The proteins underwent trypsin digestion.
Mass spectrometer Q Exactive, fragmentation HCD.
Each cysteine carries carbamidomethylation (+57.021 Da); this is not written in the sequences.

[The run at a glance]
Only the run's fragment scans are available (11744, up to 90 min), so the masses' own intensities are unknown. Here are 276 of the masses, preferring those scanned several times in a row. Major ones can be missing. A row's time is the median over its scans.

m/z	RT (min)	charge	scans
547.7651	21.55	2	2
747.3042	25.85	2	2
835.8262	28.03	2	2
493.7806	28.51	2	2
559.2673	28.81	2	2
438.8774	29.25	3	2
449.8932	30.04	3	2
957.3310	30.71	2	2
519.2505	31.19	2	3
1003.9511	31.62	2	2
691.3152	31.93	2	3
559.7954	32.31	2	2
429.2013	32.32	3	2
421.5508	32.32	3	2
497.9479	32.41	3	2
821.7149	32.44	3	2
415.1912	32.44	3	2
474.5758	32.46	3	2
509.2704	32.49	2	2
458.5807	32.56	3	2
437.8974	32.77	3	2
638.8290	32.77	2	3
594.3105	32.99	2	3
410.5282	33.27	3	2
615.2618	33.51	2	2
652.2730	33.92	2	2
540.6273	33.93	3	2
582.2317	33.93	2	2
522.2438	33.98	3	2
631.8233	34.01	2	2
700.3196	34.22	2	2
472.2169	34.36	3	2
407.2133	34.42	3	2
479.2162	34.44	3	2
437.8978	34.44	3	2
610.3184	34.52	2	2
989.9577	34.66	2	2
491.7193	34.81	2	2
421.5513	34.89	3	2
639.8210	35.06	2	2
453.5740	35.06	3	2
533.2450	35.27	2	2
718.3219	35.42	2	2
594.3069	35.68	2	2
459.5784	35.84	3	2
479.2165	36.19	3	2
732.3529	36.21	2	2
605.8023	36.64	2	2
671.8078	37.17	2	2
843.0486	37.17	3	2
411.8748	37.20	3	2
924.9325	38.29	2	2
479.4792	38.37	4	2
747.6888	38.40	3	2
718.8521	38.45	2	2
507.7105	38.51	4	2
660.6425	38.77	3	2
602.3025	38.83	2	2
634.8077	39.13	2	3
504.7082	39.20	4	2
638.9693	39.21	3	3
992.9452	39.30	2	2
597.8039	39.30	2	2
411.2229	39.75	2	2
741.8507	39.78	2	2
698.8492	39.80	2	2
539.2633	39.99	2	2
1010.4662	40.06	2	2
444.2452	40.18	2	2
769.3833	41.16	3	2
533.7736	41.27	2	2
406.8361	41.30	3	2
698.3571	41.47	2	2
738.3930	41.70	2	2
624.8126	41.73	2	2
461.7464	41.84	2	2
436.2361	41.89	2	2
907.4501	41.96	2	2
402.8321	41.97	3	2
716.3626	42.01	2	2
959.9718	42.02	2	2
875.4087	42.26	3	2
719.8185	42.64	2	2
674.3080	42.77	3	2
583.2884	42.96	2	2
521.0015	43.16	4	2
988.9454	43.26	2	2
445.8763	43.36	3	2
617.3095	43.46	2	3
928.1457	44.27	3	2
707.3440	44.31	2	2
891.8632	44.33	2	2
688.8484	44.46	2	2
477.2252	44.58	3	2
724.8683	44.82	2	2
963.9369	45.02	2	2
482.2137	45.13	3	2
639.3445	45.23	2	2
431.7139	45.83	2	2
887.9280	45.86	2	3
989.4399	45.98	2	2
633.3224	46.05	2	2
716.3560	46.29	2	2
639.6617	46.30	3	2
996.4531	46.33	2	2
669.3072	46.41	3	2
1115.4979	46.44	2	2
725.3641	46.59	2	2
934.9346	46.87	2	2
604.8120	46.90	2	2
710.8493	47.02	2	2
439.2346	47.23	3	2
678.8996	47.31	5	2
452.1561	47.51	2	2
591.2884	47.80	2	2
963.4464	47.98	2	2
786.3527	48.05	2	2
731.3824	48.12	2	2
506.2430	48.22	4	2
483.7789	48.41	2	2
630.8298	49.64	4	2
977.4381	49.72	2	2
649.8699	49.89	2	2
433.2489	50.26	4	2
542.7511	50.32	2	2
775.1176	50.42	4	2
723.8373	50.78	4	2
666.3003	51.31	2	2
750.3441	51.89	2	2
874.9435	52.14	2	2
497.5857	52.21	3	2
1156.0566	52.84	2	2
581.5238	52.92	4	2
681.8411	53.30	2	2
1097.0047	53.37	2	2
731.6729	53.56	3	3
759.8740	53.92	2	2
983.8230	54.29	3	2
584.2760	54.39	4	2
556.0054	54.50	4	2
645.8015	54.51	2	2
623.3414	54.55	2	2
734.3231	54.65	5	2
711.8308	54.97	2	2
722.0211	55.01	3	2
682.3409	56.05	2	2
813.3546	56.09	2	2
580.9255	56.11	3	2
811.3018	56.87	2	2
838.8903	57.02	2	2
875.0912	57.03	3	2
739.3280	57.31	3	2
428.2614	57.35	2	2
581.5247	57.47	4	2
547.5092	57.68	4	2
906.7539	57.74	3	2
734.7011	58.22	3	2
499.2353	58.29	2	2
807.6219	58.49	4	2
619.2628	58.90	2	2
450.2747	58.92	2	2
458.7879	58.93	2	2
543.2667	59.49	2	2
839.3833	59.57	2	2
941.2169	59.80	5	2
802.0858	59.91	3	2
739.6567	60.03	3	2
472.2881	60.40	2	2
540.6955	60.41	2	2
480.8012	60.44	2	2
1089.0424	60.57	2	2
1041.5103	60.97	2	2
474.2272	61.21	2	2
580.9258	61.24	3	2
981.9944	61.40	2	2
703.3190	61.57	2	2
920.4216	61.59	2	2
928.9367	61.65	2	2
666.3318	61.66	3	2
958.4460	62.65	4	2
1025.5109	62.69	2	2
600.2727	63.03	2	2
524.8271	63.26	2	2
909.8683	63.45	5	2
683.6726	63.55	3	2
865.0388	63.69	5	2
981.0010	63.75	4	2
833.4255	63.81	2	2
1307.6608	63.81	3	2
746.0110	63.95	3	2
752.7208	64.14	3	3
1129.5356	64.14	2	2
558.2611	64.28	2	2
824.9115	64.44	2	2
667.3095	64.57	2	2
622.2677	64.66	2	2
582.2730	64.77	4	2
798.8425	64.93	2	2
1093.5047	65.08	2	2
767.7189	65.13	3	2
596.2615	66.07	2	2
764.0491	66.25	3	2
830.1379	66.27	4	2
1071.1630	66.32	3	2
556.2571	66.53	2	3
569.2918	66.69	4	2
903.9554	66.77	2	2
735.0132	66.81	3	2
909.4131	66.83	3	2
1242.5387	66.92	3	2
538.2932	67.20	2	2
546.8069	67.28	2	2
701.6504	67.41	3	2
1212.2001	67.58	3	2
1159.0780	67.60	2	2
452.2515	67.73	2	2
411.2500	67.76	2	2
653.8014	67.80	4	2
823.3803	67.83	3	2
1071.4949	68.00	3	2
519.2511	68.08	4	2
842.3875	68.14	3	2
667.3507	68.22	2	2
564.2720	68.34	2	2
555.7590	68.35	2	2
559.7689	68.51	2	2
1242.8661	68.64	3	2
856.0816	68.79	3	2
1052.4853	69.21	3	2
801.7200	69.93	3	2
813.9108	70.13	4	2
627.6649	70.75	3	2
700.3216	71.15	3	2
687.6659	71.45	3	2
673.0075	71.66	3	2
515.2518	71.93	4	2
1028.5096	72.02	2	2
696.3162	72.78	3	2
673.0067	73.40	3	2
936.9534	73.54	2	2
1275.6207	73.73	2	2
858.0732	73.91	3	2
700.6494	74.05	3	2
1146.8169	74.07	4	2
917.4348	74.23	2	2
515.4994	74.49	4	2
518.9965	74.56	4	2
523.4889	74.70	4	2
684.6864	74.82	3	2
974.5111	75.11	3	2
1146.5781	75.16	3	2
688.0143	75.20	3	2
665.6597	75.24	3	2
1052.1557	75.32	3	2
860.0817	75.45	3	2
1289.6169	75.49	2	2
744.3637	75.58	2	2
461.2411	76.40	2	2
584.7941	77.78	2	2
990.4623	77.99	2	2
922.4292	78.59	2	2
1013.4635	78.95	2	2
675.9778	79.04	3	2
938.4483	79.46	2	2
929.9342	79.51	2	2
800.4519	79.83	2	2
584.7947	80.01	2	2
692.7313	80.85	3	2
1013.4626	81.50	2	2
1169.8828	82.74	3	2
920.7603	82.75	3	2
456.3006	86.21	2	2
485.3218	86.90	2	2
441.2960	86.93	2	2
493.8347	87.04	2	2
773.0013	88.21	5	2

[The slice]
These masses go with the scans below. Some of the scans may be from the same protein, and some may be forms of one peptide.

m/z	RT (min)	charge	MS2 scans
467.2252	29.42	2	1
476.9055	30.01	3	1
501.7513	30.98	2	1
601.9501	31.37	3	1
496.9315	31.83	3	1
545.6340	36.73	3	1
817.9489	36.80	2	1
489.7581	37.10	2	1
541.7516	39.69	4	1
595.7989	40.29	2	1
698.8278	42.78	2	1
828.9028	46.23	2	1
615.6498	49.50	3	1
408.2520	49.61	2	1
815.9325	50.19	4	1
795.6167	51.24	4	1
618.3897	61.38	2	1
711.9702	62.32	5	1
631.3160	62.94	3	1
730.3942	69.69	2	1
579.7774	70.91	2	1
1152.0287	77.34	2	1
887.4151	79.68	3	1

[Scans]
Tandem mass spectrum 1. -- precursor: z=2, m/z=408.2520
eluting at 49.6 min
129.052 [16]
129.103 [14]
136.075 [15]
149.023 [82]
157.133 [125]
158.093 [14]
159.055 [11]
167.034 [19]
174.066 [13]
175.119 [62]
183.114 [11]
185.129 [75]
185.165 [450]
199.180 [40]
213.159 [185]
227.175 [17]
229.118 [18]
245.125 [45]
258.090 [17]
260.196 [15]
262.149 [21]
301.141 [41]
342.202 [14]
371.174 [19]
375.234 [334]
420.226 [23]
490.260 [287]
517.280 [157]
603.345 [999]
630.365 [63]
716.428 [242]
Best candidate: VLLDLSR, probability 0.99
Fragment ions: 603.345 is y5; 185.165 is a2; 375.234 is y3; 490.260 is y4; 716.428 is y6; 213.159 is b2; 175.119 is y1; 245.125 is y2-NH3; 199.180 is int. LL-CO; 262.149 is y2; 229.118 is int. LD; 227.175 is int. LL; 342.202 is int. LLD; 158.093 is y1-NH3

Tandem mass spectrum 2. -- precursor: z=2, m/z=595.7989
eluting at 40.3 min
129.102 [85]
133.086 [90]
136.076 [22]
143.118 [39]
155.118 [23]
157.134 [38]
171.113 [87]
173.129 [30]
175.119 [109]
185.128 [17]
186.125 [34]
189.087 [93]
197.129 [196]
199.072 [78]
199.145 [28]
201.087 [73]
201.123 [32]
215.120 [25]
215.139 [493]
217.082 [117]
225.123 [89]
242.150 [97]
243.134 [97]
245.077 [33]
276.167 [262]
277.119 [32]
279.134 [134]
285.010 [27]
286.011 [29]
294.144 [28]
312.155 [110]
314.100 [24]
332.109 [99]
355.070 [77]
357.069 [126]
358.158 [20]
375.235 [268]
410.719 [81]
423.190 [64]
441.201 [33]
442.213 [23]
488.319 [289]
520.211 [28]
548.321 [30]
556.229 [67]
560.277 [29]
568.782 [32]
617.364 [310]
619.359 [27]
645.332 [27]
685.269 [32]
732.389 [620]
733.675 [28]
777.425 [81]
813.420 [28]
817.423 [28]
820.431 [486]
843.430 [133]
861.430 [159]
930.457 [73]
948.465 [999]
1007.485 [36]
Best candidate: ELSEDELVTR, probability 0.99
Fragment ions: 948.465 is y8; 732.389 is y6; 215.139 is a2; 617.364 is y5; 488.319 is y4; 375.235 is y3; 276.167 is y2; 861.430 is y7; 843.430 is y7-H2O; 217.082 is int. SE; 312.155 is b3-H2O; 175.119 is y1; 332.109 is int. SED; 243.134 is b2; 189.087 is int. SE-CO; 225.123 is b2-H2O; 199.072 is int. SE-H2O; 930.457 is y8-H2O; 556.229 is b5-H2O; 245.077 is int. ED; 441.201 is b4-H2O; 685.269 is b6-H2O; 201.123 is int. LS; 173.129 is int. LS-CO; 314.100 is int. SED-H2O

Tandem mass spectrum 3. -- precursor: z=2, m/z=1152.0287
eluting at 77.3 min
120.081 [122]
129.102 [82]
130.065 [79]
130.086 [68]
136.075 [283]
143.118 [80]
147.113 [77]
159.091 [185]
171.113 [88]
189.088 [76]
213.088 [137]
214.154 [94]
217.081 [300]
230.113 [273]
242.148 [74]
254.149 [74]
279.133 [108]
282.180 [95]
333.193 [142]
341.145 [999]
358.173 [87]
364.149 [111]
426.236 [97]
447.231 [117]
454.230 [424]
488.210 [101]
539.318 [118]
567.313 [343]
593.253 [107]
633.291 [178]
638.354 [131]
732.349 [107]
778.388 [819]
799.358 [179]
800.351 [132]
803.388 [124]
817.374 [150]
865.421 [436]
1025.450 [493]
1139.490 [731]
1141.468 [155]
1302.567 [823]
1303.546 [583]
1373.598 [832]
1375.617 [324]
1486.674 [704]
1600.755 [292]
Best candidate: SEFPDQLLAYNCSPSFNWK, probability 0.99
Fragment ions: 341.145 is int. PDQ; 1373.598 is y11; 1302.567 is y10; 778.388 is y6; 1139.490 is y9; 1486.674 is y12; 1025.450 is y8; 865.421 is y7; 454.230 is int. PDQL; 567.313 is int. PDQLL; 217.081 is b2; 136.075 is imm Y; 159.091 is imm W; 799.358 is b7-H2O; 817.374 is b7; 333.193 is y2; 213.088 is int. PD; 800.351 is b7-NH3; 638.354 is int. PDQLLA; 120.081 is imm F; 447.231 is y3; 364.149 is b3; 488.210 is int. FPDQ; 214.154 is int. QL-CO; 129.102 is y1-H2O; 147.113 is y1; 189.088 is a2; 242.148 is int. QL; 130.086 is y1-NH3

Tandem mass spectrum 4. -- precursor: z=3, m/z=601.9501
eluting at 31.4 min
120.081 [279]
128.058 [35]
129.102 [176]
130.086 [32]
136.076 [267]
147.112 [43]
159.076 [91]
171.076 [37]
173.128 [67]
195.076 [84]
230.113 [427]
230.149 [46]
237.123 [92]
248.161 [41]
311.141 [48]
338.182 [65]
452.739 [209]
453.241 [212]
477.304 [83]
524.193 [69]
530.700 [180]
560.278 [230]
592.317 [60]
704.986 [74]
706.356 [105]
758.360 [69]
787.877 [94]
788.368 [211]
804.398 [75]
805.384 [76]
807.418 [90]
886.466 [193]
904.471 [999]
Best candidate: TQYTGDSFPTNDTTKK, probability 0.90
Fragment ions: 904.471 is y8; 230.113 is b2; 120.081 is imm F; 136.076 is imm Y; 453.241 is y8 2+ isotope; 452.739 is y8 2+; 886.466 is y8-H2O; 129.102 is y1-H2O; 159.076 is int. TG; 807.418 is y7; 477.304 is y4; 230.149 is y4-H2O 2+; 147.112 is y1; 130.086 is y1-NH3

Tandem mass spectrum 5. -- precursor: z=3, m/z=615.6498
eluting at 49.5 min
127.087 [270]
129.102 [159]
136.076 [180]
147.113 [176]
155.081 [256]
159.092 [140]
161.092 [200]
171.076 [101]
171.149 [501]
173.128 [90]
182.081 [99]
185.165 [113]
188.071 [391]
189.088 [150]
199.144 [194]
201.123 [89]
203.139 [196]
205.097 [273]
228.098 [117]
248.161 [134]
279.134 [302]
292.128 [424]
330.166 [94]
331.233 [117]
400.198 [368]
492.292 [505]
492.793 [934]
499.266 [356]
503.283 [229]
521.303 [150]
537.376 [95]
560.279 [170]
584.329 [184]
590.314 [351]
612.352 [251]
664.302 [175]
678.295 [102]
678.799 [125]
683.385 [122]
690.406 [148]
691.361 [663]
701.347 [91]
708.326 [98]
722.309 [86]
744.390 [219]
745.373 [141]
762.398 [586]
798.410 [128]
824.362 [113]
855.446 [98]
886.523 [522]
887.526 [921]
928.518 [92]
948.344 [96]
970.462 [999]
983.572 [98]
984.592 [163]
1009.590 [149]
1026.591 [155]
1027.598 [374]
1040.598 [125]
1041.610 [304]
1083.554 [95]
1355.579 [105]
Best candidate: YVHVIADGDIATSGDLAK, probability 0.99
Fragment ions: 970.462 is b9; 691.361 is y7; 762.398 is y8; 400.198 is b3; 499.266 is b4; 590.314 is y6; 612.352 is b5; 503.283 is y5; 744.390 is y8-H2O; 136.076 is imm Y; 147.113 is y1; 129.102 is y1-H2O; 745.373 is y8-NH3; 798.410 is b7; 683.385 is b6; 331.233 is y3; 855.446 is b8; 1083.554 is b10; 201.123 is y2-NH3

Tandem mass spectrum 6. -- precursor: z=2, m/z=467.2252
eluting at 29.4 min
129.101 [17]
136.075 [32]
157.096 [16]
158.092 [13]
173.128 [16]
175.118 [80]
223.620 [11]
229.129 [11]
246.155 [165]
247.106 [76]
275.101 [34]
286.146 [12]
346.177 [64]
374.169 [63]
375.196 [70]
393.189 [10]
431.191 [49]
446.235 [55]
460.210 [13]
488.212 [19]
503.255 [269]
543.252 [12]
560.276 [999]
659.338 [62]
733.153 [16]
Best candidate: EVAMGEAAR, probability 0.75; something unlisted, probability 0.25
Fragment ions: 503.255 is y5; 246.155 is y2; 175.118 is y1; 446.235 is y4; 431.191 is b4; 488.212 is b5; 158.092 is y1-NH3; 223.620 is y4 2+; 229.129 is y2-NH3

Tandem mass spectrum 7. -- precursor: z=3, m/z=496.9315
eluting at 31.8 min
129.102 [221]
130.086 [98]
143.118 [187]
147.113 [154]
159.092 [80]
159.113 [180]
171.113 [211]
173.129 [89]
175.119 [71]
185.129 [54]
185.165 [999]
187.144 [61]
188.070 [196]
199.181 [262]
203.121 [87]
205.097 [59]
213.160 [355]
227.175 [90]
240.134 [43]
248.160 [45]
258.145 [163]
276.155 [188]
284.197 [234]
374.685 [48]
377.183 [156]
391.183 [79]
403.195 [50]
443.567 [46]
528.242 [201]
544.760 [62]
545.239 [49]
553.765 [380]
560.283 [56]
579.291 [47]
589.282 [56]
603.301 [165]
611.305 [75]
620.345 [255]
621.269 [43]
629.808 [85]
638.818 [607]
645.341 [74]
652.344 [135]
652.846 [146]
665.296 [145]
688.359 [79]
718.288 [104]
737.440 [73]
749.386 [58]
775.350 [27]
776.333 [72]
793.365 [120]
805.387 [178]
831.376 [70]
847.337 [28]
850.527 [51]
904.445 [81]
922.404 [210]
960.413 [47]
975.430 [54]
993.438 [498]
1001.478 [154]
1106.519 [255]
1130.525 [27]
Best candidate: LVAVIAEQHHDEK, probability 0.99
Fragment ions: 185.165 is a2; 638.818 is y11 2+; 993.438 is y8; 553.765 is y9 2+; 213.160 is b2; 1106.519 is y9; 284.197 is b3; 129.102 is y1-H2O; 171.113 is int. VA; 922.404 is y7; 528.242 is y4; 276.155 is y2; 143.118 is int. VA-CO; 603.301 is y10 2+; 258.145 is y2-H2O; 147.113 is y1; 665.296 is y5; 793.365 is y6; 130.086 is y1-NH3; 629.808 is y11-H2O 2+; 391.183 is y3; 688.359 is y12 2+; 776.333 is y6-NH3; 544.760 is y9-H2O 2+; 975.430 is y8-H2O; 185.129 is int. IA; 775.350 is y6-H2O

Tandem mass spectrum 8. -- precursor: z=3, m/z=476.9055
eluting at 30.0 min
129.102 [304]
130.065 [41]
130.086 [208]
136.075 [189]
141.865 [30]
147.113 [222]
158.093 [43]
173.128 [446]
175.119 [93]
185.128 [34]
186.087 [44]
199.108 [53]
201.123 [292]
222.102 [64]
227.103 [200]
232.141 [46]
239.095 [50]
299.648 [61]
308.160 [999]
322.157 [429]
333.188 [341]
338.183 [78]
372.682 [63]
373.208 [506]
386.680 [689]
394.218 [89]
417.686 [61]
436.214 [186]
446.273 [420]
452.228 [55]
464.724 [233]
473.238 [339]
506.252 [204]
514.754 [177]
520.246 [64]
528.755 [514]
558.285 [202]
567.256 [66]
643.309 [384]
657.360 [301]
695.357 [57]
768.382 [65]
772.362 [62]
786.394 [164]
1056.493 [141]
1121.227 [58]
Best candidate: RYWHEVGQPEK, probability 0.99
Fragment ions: 386.680 is b5 2+; 528.755 is b8 2+; 373.208 is y3; 322.157 is b4 2+; 643.309 is b4; 129.102 is y1-H2O; 657.360 is y6; 464.724 is b7 2+; 147.113 is y1; 130.086 is y1-NH3; 506.252 is b3; 558.285 is y5; 227.103 is int. PE; 136.075 is imm Y; 436.214 is b6 2+; 786.394 is y7; 1056.493 is b8; 768.382 is y7-H2O; 520.246 is b8-NH3 2+; 772.362 is b5; 199.108 is int. PE-CO; 186.087 is int. GQ; 158.093 is int. GQ-CO

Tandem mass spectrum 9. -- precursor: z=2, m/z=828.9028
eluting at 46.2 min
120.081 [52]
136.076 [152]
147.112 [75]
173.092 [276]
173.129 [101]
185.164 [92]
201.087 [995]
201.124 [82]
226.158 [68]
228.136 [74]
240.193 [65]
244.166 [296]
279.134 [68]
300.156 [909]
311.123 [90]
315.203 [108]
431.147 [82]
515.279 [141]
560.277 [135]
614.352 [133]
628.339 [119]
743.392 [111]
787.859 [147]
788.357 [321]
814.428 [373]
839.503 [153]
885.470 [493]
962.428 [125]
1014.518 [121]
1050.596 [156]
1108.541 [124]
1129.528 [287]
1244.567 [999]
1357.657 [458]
Best candidate: AEVIDDEAAEVAEAPK, probability 0.99
Fragment ions: 1244.567 is y12; 201.087 is b2; 300.156 is b3; 885.470 is y9; 1357.657 is y13; 814.428 is y8; 244.166 is y2; 1129.528 is y11; 173.092 is a2; 515.279 is y5; 614.352 is y6; 1014.518 is y10; 743.392 is y7; 315.203 is y3; 147.112 is y1

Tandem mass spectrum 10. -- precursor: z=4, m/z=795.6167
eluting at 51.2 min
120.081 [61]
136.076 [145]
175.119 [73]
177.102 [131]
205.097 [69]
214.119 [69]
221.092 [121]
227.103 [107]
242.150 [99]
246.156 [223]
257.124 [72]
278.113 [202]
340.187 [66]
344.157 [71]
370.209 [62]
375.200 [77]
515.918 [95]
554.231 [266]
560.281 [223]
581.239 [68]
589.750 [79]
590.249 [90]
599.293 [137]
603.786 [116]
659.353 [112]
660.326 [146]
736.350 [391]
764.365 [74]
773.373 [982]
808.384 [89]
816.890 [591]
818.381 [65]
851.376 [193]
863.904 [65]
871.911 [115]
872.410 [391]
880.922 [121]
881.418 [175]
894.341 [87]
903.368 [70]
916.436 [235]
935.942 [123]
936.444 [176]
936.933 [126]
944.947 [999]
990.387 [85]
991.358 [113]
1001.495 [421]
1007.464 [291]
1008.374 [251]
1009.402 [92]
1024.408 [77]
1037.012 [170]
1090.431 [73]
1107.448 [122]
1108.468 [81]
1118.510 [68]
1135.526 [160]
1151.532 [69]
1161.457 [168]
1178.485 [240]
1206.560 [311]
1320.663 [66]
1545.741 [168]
Best candidate: GFDGNSCGVNVAIGAQSPEIAQGVDHSHEAR, probability 0.99
Fragment ions: 944.947 is y18 2+; 773.373 is y14 2+; 816.890 is y15 2+; 1001.495 is y19 2+; 736.350 is y6; 872.410 is y16-NH3 2+; 1206.560 is y11; 1007.464 is y9; 1008.374 is b10; 1178.485 is b12; 916.436 is y17 2+; 246.156 is y2; 851.376 is y7; 936.444 is y18-NH3 2+; 881.418 is y16 2+ isotope; 1037.012 is y20 2+; 1161.457 is b12-NH3; 1545.741 is y14; 1135.526 is y10; 660.326 is y12 2+; 599.293 is y5; 177.102 is a2; 935.942 is y18-H2O 2+; 1107.448 is b11; 880.922 is y16 2+; 603.786 is y11 2+; 871.911 is y16-H2O 2+; 991.358 is b10-NH3; 227.103 is int. PE; 242.150 is int. AIG; 515.918 is y14 3+; 808.384 is y15-NH3 2+; 894.341 is b9; 375.200 is y3; 764.365 is y14-H2O 2+; 175.119 is y1; 1090.431 is b11-NH3; 257.124 is int. GAQ; 344.157 is int. GAQS; 214.119 is int. VN; 205.097 is b2; 1118.510 is y10-NH3; 340.187 is int. PEI; 370.209 is int. GVNV; 120.081 is imm F

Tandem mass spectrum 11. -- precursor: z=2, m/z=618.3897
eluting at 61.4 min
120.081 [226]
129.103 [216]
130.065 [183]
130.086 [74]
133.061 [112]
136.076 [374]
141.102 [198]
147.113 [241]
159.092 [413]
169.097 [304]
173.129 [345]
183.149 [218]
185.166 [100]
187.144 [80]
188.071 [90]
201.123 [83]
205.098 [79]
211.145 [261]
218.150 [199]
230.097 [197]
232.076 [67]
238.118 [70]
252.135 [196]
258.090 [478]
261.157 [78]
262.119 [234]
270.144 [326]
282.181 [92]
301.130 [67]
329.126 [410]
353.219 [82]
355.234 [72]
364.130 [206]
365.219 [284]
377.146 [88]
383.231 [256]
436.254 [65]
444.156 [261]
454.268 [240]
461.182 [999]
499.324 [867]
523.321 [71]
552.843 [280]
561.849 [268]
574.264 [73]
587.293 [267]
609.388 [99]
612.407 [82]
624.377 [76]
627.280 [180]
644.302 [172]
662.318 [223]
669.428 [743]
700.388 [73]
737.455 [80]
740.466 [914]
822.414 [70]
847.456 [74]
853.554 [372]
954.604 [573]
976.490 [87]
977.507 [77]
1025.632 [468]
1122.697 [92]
Best candidate: IPATLAGIPAIAK, probability 0.99
Fragment ions: 740.466 is y8; 499.324 is y5; 669.428 is y7; 954.604 is y10; 1025.632 is y11; 853.554 is y9; 270.144 is int. PAT; 169.097 is int. PA; 365.219 is b4-H2O; 552.843 is y12-H2O 2+; 561.849 is y12 2+; 211.145 is b2; 383.231 is b4; 147.113 is y1; 454.268 is int. PATLA; 183.149 is a2; 129.103 is y1-H2O; 218.150 is y2; 141.102 is int. PA-CO; 252.135 is int. PAT-H2O; 609.388 is prec-H2O 2+; 282.181 is b3; 1122.697 is y12; 201.123 is y2-NH3; 353.219 is int. PAIA; 612.407 is y6; 737.455 is b8; 624.377 is b7; 130.086 is y1-NH3; 355.234 is a4

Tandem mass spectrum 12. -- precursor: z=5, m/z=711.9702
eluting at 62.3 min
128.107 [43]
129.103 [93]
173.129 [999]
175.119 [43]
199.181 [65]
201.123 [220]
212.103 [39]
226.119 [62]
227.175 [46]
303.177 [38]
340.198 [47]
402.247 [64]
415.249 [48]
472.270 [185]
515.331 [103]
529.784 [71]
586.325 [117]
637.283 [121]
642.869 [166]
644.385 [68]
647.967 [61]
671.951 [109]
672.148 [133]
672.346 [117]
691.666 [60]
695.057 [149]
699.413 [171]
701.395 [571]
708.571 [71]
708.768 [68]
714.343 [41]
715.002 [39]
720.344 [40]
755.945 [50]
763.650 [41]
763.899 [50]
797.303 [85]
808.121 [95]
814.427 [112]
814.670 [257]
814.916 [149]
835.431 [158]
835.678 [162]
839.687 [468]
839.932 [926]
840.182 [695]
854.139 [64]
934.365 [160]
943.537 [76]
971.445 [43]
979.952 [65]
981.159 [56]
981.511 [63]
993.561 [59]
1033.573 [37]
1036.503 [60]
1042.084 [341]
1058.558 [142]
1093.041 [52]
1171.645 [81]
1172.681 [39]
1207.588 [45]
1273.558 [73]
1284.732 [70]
Best candidate: SITGEQHEDHPNKPPYNTLILIDNKGEIVQR, probability 0.99
Fragment ions: 173.129 is a2; 701.395 is y6; 1042.084 is y18 2+; 201.123 is b2; 472.270 is y8 2+; 699.413 is y12 2+; 642.869 is y11 2+; 695.057 is y18 3+; 1058.558 is y9; 672.148 is y29 5+ isotope; 672.346 is y29 5+ 2nd isotope; 586.325 is y10 2+; 671.951 is y29 5+; 515.331 is y4; 808.121 is y21 3+; 1171.645 is y10; 943.537 is y8; 708.571 is prec-NH3 5+; 529.784 is y9 2+; 1284.732 is y11; 708.768 is prec-NH3 5+ isotope; 199.181 is int. LI-CO; 402.247 is y3; 993.561 is y17 2+; 755.945 is y13 2+; 415.249 is y7 2+; 340.198 is int. PNK; 227.175 is int. LI; 175.119 is y1; 720.344 is b19 3+; 212.103 is int. PN; 303.177 is y2; 1033.573 is y18-NH3 2+

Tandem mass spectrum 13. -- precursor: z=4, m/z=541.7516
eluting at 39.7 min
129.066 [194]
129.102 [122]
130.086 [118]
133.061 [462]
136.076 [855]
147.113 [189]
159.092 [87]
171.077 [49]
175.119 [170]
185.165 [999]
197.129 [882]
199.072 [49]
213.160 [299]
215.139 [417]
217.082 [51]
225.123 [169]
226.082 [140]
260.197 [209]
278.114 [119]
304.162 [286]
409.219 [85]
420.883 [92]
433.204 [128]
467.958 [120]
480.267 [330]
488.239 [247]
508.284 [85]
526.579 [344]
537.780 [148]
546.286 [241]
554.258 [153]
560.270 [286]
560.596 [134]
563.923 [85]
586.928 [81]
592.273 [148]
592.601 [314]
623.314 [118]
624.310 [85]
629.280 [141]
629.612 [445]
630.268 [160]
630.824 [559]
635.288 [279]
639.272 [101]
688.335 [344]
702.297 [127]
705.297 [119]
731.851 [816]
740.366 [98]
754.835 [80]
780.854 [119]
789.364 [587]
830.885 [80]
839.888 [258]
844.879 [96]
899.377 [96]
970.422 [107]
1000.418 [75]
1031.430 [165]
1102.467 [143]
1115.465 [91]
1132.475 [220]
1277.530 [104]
Best candidate: EIENTDSDWDREKLEER, probability 0.99
Fragment ions: 731.851 is y11 2+; 789.364 is y12 2+; 630.824 is y9 2+; 215.139 is a2; 688.335 is y10 2+; 526.579 is y12 3+; 480.267 is y7 2+; 304.162 is y2; 839.888 is y13 2+; 488.239 is y11 3+; 546.286 is y4; 175.119 is y1; 225.123 is b2-H2O; 537.780 is y8 2+; 433.204 is y3; 702.297 is b6; 780.854 is y12-NH3 2+; 420.883 is y9 3+; 159.092 is imm W; 830.885 is y13-H2O 2+; 217.082 is int. TD; 199.072 is int. TD-H2O

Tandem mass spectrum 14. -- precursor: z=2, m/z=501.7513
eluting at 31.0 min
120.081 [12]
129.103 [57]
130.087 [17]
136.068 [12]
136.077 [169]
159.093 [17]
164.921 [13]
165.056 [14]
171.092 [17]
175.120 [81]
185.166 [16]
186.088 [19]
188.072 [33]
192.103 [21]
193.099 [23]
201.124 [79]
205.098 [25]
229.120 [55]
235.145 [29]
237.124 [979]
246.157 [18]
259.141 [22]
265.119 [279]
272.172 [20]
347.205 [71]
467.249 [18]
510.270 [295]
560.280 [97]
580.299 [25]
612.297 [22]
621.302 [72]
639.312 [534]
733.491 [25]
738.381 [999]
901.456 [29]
Best candidate: TYVEYATR, probability 0.90
Fragment ions: 738.381 is y6; 237.124 is a2; 639.312 is y5; 510.270 is y4; 265.119 is b2; 136.077 is imm Y; 175.120 is y1; 201.124 is int. VE-CO; 621.302 is y5-H2O; 347.205 is y3; 229.120 is int. VE; 259.141 is y2-NH3

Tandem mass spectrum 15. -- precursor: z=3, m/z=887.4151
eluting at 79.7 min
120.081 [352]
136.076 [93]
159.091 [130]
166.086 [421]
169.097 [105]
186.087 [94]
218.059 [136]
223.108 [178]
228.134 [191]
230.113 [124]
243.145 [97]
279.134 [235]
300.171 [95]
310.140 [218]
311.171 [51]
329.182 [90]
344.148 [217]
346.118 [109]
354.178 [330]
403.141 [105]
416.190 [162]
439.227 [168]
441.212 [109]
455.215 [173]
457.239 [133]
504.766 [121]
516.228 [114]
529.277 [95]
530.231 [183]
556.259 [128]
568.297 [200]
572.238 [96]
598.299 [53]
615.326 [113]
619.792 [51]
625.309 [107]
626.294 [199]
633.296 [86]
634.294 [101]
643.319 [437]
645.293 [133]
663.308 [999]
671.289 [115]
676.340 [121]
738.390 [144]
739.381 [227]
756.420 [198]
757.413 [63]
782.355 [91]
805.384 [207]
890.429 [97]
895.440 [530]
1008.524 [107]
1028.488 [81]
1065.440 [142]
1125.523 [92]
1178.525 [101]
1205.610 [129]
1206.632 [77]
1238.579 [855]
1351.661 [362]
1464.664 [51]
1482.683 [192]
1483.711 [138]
Best candidate: IPELDPTEIDDLMLGCGQPAGQSGF, probability 0.90
Fragment ions: 663.308 is y7; 1238.579 is b11; 895.440 is b8; 166.086 is y1; 1351.661 is b12; 120.081 is imm F; 354.178 is int. GQPA; 310.140 is y3; 568.297 is b5; 223.108 is y2; 455.215 is int. PELD; 1065.440 is y11; 218.059 is int. GC; 645.293 is y7-H2O; 556.259 is int. PTEID; 671.289 is int. PTEIDD; 346.118 is int. CGQ; 1008.524 is b9; 403.141 is int. GCGQ; 169.097 is int. PA; 1178.525 is y12; 186.087 is int. GQ

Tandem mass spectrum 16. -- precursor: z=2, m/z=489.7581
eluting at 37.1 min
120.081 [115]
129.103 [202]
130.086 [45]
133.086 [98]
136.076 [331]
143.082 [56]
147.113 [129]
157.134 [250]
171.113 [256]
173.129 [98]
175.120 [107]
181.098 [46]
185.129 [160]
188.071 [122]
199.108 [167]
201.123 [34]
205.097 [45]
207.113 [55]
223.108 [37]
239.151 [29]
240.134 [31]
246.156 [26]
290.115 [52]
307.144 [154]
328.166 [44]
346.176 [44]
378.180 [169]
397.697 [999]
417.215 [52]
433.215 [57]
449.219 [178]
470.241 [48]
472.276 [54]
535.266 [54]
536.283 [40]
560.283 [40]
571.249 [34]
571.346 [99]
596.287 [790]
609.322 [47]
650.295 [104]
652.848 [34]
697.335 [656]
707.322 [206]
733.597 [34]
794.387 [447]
Best candidate: LAPTFAACK, probability 0.99
Fragment ions: 397.697 is y7 2+; 596.287 is y5; 697.335 is y6; 794.387 is y7; 171.113 is int. PT-CO; 157.134 is a2; 129.103 is y1-H2O; 449.219 is y4; 378.180 is y3; 199.108 is int. PT; 185.129 is b2; 307.144 is y2; 147.113 is y1; 120.081 is imm F; 433.215 is y8 2+; 143.082 is int. AA; 417.215 is int. APTF; 290.115 is y2-NH3; 181.098 is int. PT-H2O; 130.086 is y1-NH3; 346.176 is int. PTF; 328.166 is int. PTF-H2O

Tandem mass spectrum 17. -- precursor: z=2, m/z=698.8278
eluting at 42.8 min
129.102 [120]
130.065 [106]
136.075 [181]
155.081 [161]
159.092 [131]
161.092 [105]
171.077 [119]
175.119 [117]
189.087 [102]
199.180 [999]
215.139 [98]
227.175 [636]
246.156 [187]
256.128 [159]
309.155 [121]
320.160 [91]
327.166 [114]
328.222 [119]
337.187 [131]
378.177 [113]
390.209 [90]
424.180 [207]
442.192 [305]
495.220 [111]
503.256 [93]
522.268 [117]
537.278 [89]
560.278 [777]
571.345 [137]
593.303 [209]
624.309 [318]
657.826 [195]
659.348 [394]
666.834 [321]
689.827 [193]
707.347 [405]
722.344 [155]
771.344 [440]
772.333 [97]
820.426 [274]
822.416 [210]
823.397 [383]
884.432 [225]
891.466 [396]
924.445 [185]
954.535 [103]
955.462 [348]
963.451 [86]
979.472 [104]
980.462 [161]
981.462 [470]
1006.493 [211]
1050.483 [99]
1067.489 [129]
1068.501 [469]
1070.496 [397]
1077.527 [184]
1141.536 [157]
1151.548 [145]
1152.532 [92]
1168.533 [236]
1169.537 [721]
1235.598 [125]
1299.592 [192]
Best candidate: PGTADAIM(+15.99)SFQSR, probability 0.99
Fragment ions: 771.344 is y6; 707.347 is y6-CH4SO; 1070.496 is y9; 891.466 is y8-CH4SO; 955.462 is y8; 666.834 is prec-CH4SO 2+; 624.309 is y5; 442.192 is b5; 820.426 is y7-CH4SO; 884.432 is y7; 1006.493 is y9-CH4SO; 424.180 is b5-H2O; 689.827 is prec-H2O 2+; 1299.592 is y12; 1077.527 is y10-CH4SO; 155.081 is b2; 256.128 is b3; 1141.536 is y10; 1235.598 is y12-CH4SO; 309.155 is b4-H2O; 175.119 is y1; 327.166 is b4; 495.220 is b6-H2O; 390.209 is y3; 537.278 is y4

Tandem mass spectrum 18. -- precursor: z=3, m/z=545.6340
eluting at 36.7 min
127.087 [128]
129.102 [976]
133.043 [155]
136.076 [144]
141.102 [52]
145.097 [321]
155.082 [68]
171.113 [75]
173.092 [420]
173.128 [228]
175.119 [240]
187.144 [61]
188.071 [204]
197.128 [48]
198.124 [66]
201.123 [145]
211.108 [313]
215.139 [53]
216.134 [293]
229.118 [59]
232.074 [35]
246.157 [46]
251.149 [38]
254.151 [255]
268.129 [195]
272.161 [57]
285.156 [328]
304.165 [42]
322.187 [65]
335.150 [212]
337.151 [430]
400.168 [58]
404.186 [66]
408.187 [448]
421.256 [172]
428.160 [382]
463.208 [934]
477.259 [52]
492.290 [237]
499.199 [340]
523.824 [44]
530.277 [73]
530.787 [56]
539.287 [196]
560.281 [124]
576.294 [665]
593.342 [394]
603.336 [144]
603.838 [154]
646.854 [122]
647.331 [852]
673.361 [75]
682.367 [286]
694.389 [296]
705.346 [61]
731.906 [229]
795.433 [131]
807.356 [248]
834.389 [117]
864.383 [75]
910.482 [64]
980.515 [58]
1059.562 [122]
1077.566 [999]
Best candidate: ATVASKPANTTTAVFR, probability 0.99
Fragment ions: 1077.566 is y10; 173.092 is b2; 593.342 is y5; 145.097 is a2; 694.389 is y6; 682.367 is y13 2+; 254.151 is b3-H2O; 175.119 is y1; 492.290 is y4; 731.906 is y14 2+; 539.287 is y10 2+; 421.256 is y3; 603.838 is y11 2+ isotope; 603.336 is y11 2+; 795.433 is y7; 646.854 is y12 2+; 1059.562 is y10-H2O; 673.361 is y13-H2O 2+; 530.277 is y10-H2O 2+; 155.082 is b2-H2O; 322.187 is y2; 980.515 is y9; 272.161 is b3

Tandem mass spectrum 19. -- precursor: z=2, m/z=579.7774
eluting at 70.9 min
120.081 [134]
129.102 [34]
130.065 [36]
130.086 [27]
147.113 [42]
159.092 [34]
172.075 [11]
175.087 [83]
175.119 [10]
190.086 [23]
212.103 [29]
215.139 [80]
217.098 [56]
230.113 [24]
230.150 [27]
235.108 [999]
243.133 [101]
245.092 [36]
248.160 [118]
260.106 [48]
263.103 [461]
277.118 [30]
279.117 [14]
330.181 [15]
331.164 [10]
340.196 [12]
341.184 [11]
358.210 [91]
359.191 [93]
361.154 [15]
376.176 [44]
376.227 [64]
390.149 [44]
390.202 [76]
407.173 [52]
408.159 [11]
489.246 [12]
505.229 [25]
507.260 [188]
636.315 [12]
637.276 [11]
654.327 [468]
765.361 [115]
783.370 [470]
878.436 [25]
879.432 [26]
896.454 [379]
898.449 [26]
Best candidate: DFLEFMQTK, probability 0.99
Fragment ions: 235.108 is a2; 783.370 is y6; 654.327 is y5; 263.103 is b2; 896.454 is y7; 507.260 is y4; 120.081 is imm F; 248.160 is y2; 765.361 is y6-H2O; 243.133 is int. LE; 359.191 is y3-NH3; 358.210 is y3-H2O; 215.139 is int. LE-CO; 390.202 is int. FLE; 407.173 is int. FMQ; 260.106 is int. MQ; 390.149 is int. EFM-H2O; 147.113 is y1; 245.092 is b2-H2O; 129.102 is y1-H2O; 277.118 is int. EF; 212.103 is int. QT-H2O; 230.150 is y2-H2O; 130.086 is y1-NH3; 879.432 is y7-NH3; 505.229 is b4; 878.436 is y7-H2O; 230.113 is int. QT; 361.154 is int. MQT; 279.117 is int. FM; 489.246 is y4-H2O; 636.315 is y5-H2O; 408.159 is int. EFM

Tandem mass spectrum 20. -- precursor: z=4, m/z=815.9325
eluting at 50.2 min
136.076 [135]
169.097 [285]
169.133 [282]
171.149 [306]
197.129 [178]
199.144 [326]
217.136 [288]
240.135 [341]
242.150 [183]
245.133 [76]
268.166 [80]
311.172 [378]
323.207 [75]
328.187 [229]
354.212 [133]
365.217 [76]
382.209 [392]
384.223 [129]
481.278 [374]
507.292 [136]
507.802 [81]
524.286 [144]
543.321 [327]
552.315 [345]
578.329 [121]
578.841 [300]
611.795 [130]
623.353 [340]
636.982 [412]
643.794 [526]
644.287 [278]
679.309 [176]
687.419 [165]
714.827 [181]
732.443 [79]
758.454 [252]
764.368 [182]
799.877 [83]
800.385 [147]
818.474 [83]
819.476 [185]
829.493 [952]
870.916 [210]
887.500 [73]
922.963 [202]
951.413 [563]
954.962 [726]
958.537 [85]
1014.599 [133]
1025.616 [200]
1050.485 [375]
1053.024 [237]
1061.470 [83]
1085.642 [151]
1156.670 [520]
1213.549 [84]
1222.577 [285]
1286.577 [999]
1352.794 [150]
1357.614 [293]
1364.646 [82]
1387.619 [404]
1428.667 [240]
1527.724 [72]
Best candidate: VVEPPKPAPVAAPVPAAAAVAAPQSGDTHM(+15.99)QAAK, probability 0.90
Fragment ions: 1286.577 is y12; 954.962 is y20 2+; 643.794 is y12 2+; 1156.670 is b12; 636.982 is y20 3+; 382.209 is int. PAAAA; 311.172 is int. PAAA; 481.278 is int. PAAAAV; 240.135 is int. AAP; 543.321 is b11 2+; 199.144 is b2; 171.149 is a2; 578.841 is b12 2+; 1357.614 is y13; 169.097 is int. PA; 1222.577 is y12-CH4SO; 169.133 is int. PV-CO; 1428.667 is y14; 1053.024 is y22 2+; 328.187 is b3; 870.916 is y18 2+; 922.963 is y20-CH4SO 2+; 242.150 is int. VAA; 764.368 is y15 2+; 714.827 is y14 2+; 197.129 is int. PV; 679.309 is y13 2+; 1085.642 is b11; 1352.794 is b14; 800.385 is y16 2+ isotope; 507.292 is int. PAPVAA; 1014.599 is b10; 611.795 is y12-CH4SO 2+; 799.877 is y16 2+; 1061.470 is y10; 818.474 is b8; 507.802 is b10 2+; 268.166 is int. APV; 365.217 is b7-H2O 2+; 323.207 is int. PPK; 1527.724 is y15

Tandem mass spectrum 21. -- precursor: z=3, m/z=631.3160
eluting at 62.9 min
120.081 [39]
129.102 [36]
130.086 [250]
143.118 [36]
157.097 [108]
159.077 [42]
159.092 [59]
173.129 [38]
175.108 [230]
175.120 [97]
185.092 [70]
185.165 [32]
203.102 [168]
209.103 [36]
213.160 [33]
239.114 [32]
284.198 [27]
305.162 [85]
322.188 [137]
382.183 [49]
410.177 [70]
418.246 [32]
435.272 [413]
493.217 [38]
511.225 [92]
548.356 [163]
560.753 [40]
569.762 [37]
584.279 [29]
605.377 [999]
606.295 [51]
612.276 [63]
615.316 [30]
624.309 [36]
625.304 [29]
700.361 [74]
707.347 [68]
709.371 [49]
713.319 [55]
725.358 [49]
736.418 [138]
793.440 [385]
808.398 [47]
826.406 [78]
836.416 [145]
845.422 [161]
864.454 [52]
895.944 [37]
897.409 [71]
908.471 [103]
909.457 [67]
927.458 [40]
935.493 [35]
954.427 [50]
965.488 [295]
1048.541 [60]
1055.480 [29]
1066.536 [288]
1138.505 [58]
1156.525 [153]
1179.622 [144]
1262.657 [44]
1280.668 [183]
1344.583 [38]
Best candidate: TTSNAHTLTGDGMGIIFR, probability 0.99
Fragment ions: 605.377 is y5; 435.272 is y3; 793.440 is y7; 965.488 is y9; 1066.536 is y10; 175.108 is a2; 1280.668 is y12; 203.102 is b2; 548.356 is y4; 845.422 is y16 2+; 1156.525 is b12; 836.416 is y16-H2O 2+; 1179.622 is y11; 736.418 is y6; 322.188 is y2; 908.471 is y8; 175.120 is y1; 305.162 is y2-NH3; 826.406 is b8; 700.361 is y13-H2O 2+; 185.092 is b2-H2O; 410.177 is int. SNAH; 612.276 is b6; 1138.505 is b12-H2O; 713.319 is b7; 709.371 is y13 2+; 808.398 is b8-H2O; 1262.657 is y12-H2O; 159.077 is int. TG; 927.458 is b9; 120.081 is imm F; 1344.583 is b14; 569.762 is b12-H2O 2+; 895.944 is y17 2+; 209.103 is int. AH; 239.114 is int. HT; 418.246 is y3-NH3; 584.279 is a6; 284.198 is int. GII

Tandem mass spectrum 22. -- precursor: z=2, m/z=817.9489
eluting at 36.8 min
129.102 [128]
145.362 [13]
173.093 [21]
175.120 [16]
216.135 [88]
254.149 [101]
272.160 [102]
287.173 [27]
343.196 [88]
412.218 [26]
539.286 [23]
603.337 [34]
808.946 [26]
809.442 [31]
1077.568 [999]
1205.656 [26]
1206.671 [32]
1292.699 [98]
Same neutral mass as scan 18, at another charge and at about the same time. Recurring here: that scan's b2, b3, y1, y10, y10 2+ and y11 2+.
Best candidate: ATVASKPANTTTAVFR, probability 0.90
Fragment ions: 1077.568 is y10; 272.160 is b3; 254.149 is b3-H2O; 1292.699 is y12; 216.135 is int. SK; 343.196 is b4; 603.337 is y11 2+; 809.442 is prec-NH3 2+; 287.173 is int. ASK; 1205.656 is y11; 808.946 is prec-H2O 2+; 412.218 is b5-H2O; 539.286 is y10 2+; 173.093 is b2; 175.120 is y1

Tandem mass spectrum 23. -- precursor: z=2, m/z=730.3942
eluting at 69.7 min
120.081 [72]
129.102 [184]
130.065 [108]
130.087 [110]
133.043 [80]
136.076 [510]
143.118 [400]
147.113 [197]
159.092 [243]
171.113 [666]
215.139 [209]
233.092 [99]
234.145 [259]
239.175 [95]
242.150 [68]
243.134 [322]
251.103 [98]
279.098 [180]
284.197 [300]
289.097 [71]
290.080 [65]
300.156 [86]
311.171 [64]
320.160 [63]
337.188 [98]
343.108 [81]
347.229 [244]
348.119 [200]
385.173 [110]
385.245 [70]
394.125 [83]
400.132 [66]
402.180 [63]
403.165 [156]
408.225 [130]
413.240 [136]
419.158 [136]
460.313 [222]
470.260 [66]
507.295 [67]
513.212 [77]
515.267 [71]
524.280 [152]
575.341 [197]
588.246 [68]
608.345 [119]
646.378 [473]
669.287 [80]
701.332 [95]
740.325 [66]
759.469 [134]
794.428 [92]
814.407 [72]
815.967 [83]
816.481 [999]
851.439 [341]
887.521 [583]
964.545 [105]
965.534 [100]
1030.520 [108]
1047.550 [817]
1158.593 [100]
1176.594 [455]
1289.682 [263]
Best candidate: AVLECAGIADILSK, probability 0.99
Fragment ions: 816.481 is y8; 1047.550 is y10; 171.113 is b2; 887.521 is y9; 646.378 is y6; 1176.594 is y11; 143.118 is a2; 243.134 is int. LE; 284.197 is b3; 1289.682 is y12; 234.145 is y2; 347.229 is y3; 460.313 is y4; 215.139 is int. LE-CO; 575.341 is y5; 147.113 is y1; 129.102 is y1-H2O; 403.165 is int. LEC; 524.280 is y10 2+; 413.240 is b4; 759.469 is y7; 130.087 is y1-NH3; 1030.520 is y10-NH3; 1158.593 is y11-H2O; 701.332 is b7; 300.156 is int. IAD; 133.043 is imm C(cam); 814.407 is b8; 289.097 is int. CAG; 385.245 is a4; 242.150 is int. AGI; 290.080 is int. EC; 402.180 is int. CAGI

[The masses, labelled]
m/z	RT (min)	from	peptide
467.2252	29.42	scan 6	EVAMGEAAR (uncertain)
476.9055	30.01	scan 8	RYWHEVGQPEK
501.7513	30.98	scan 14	TYVEYATR
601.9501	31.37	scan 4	TQYTGDSFPTNDTTKK
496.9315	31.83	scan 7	LVAVIAEQHHDEK
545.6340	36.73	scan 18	ATVASKPANTTTAVFR
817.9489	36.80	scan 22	ATVASKPANTTTAVFR
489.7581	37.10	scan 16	LAPTFAACK
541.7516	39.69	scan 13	EIENTDSDWDREKLEER
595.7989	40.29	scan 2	ELSEDELVTR
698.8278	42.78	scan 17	PGTADAIM(+15.99)SFQSR
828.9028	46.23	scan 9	AEVIDDEAAEVAEAPK
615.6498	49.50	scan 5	YVHVIADGDIATSGDLAK
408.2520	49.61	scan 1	VLLDLSR
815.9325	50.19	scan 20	VVEPPKPAPVAAPVPAAAAVAAPQSGDTHM(+15.99)QAAK
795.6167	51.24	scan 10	GFDGNSCGVNVAIGAQSPEIAQGVDHSHEAR
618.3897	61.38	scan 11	IPATLAGIPAIAK
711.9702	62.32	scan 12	SITGEQHEDHPNKPPYNTLILIDNKGEIVQR
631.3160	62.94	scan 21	TTSNAHTLTGDGMGIIFR
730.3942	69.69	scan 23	AVLECAGIADILSK
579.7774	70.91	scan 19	DFLEFMQTK
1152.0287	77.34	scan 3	SEFPDQLLAYNCSPSFNWK
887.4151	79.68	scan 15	IPELDPTEIDDLMLGCGQPAGQSGF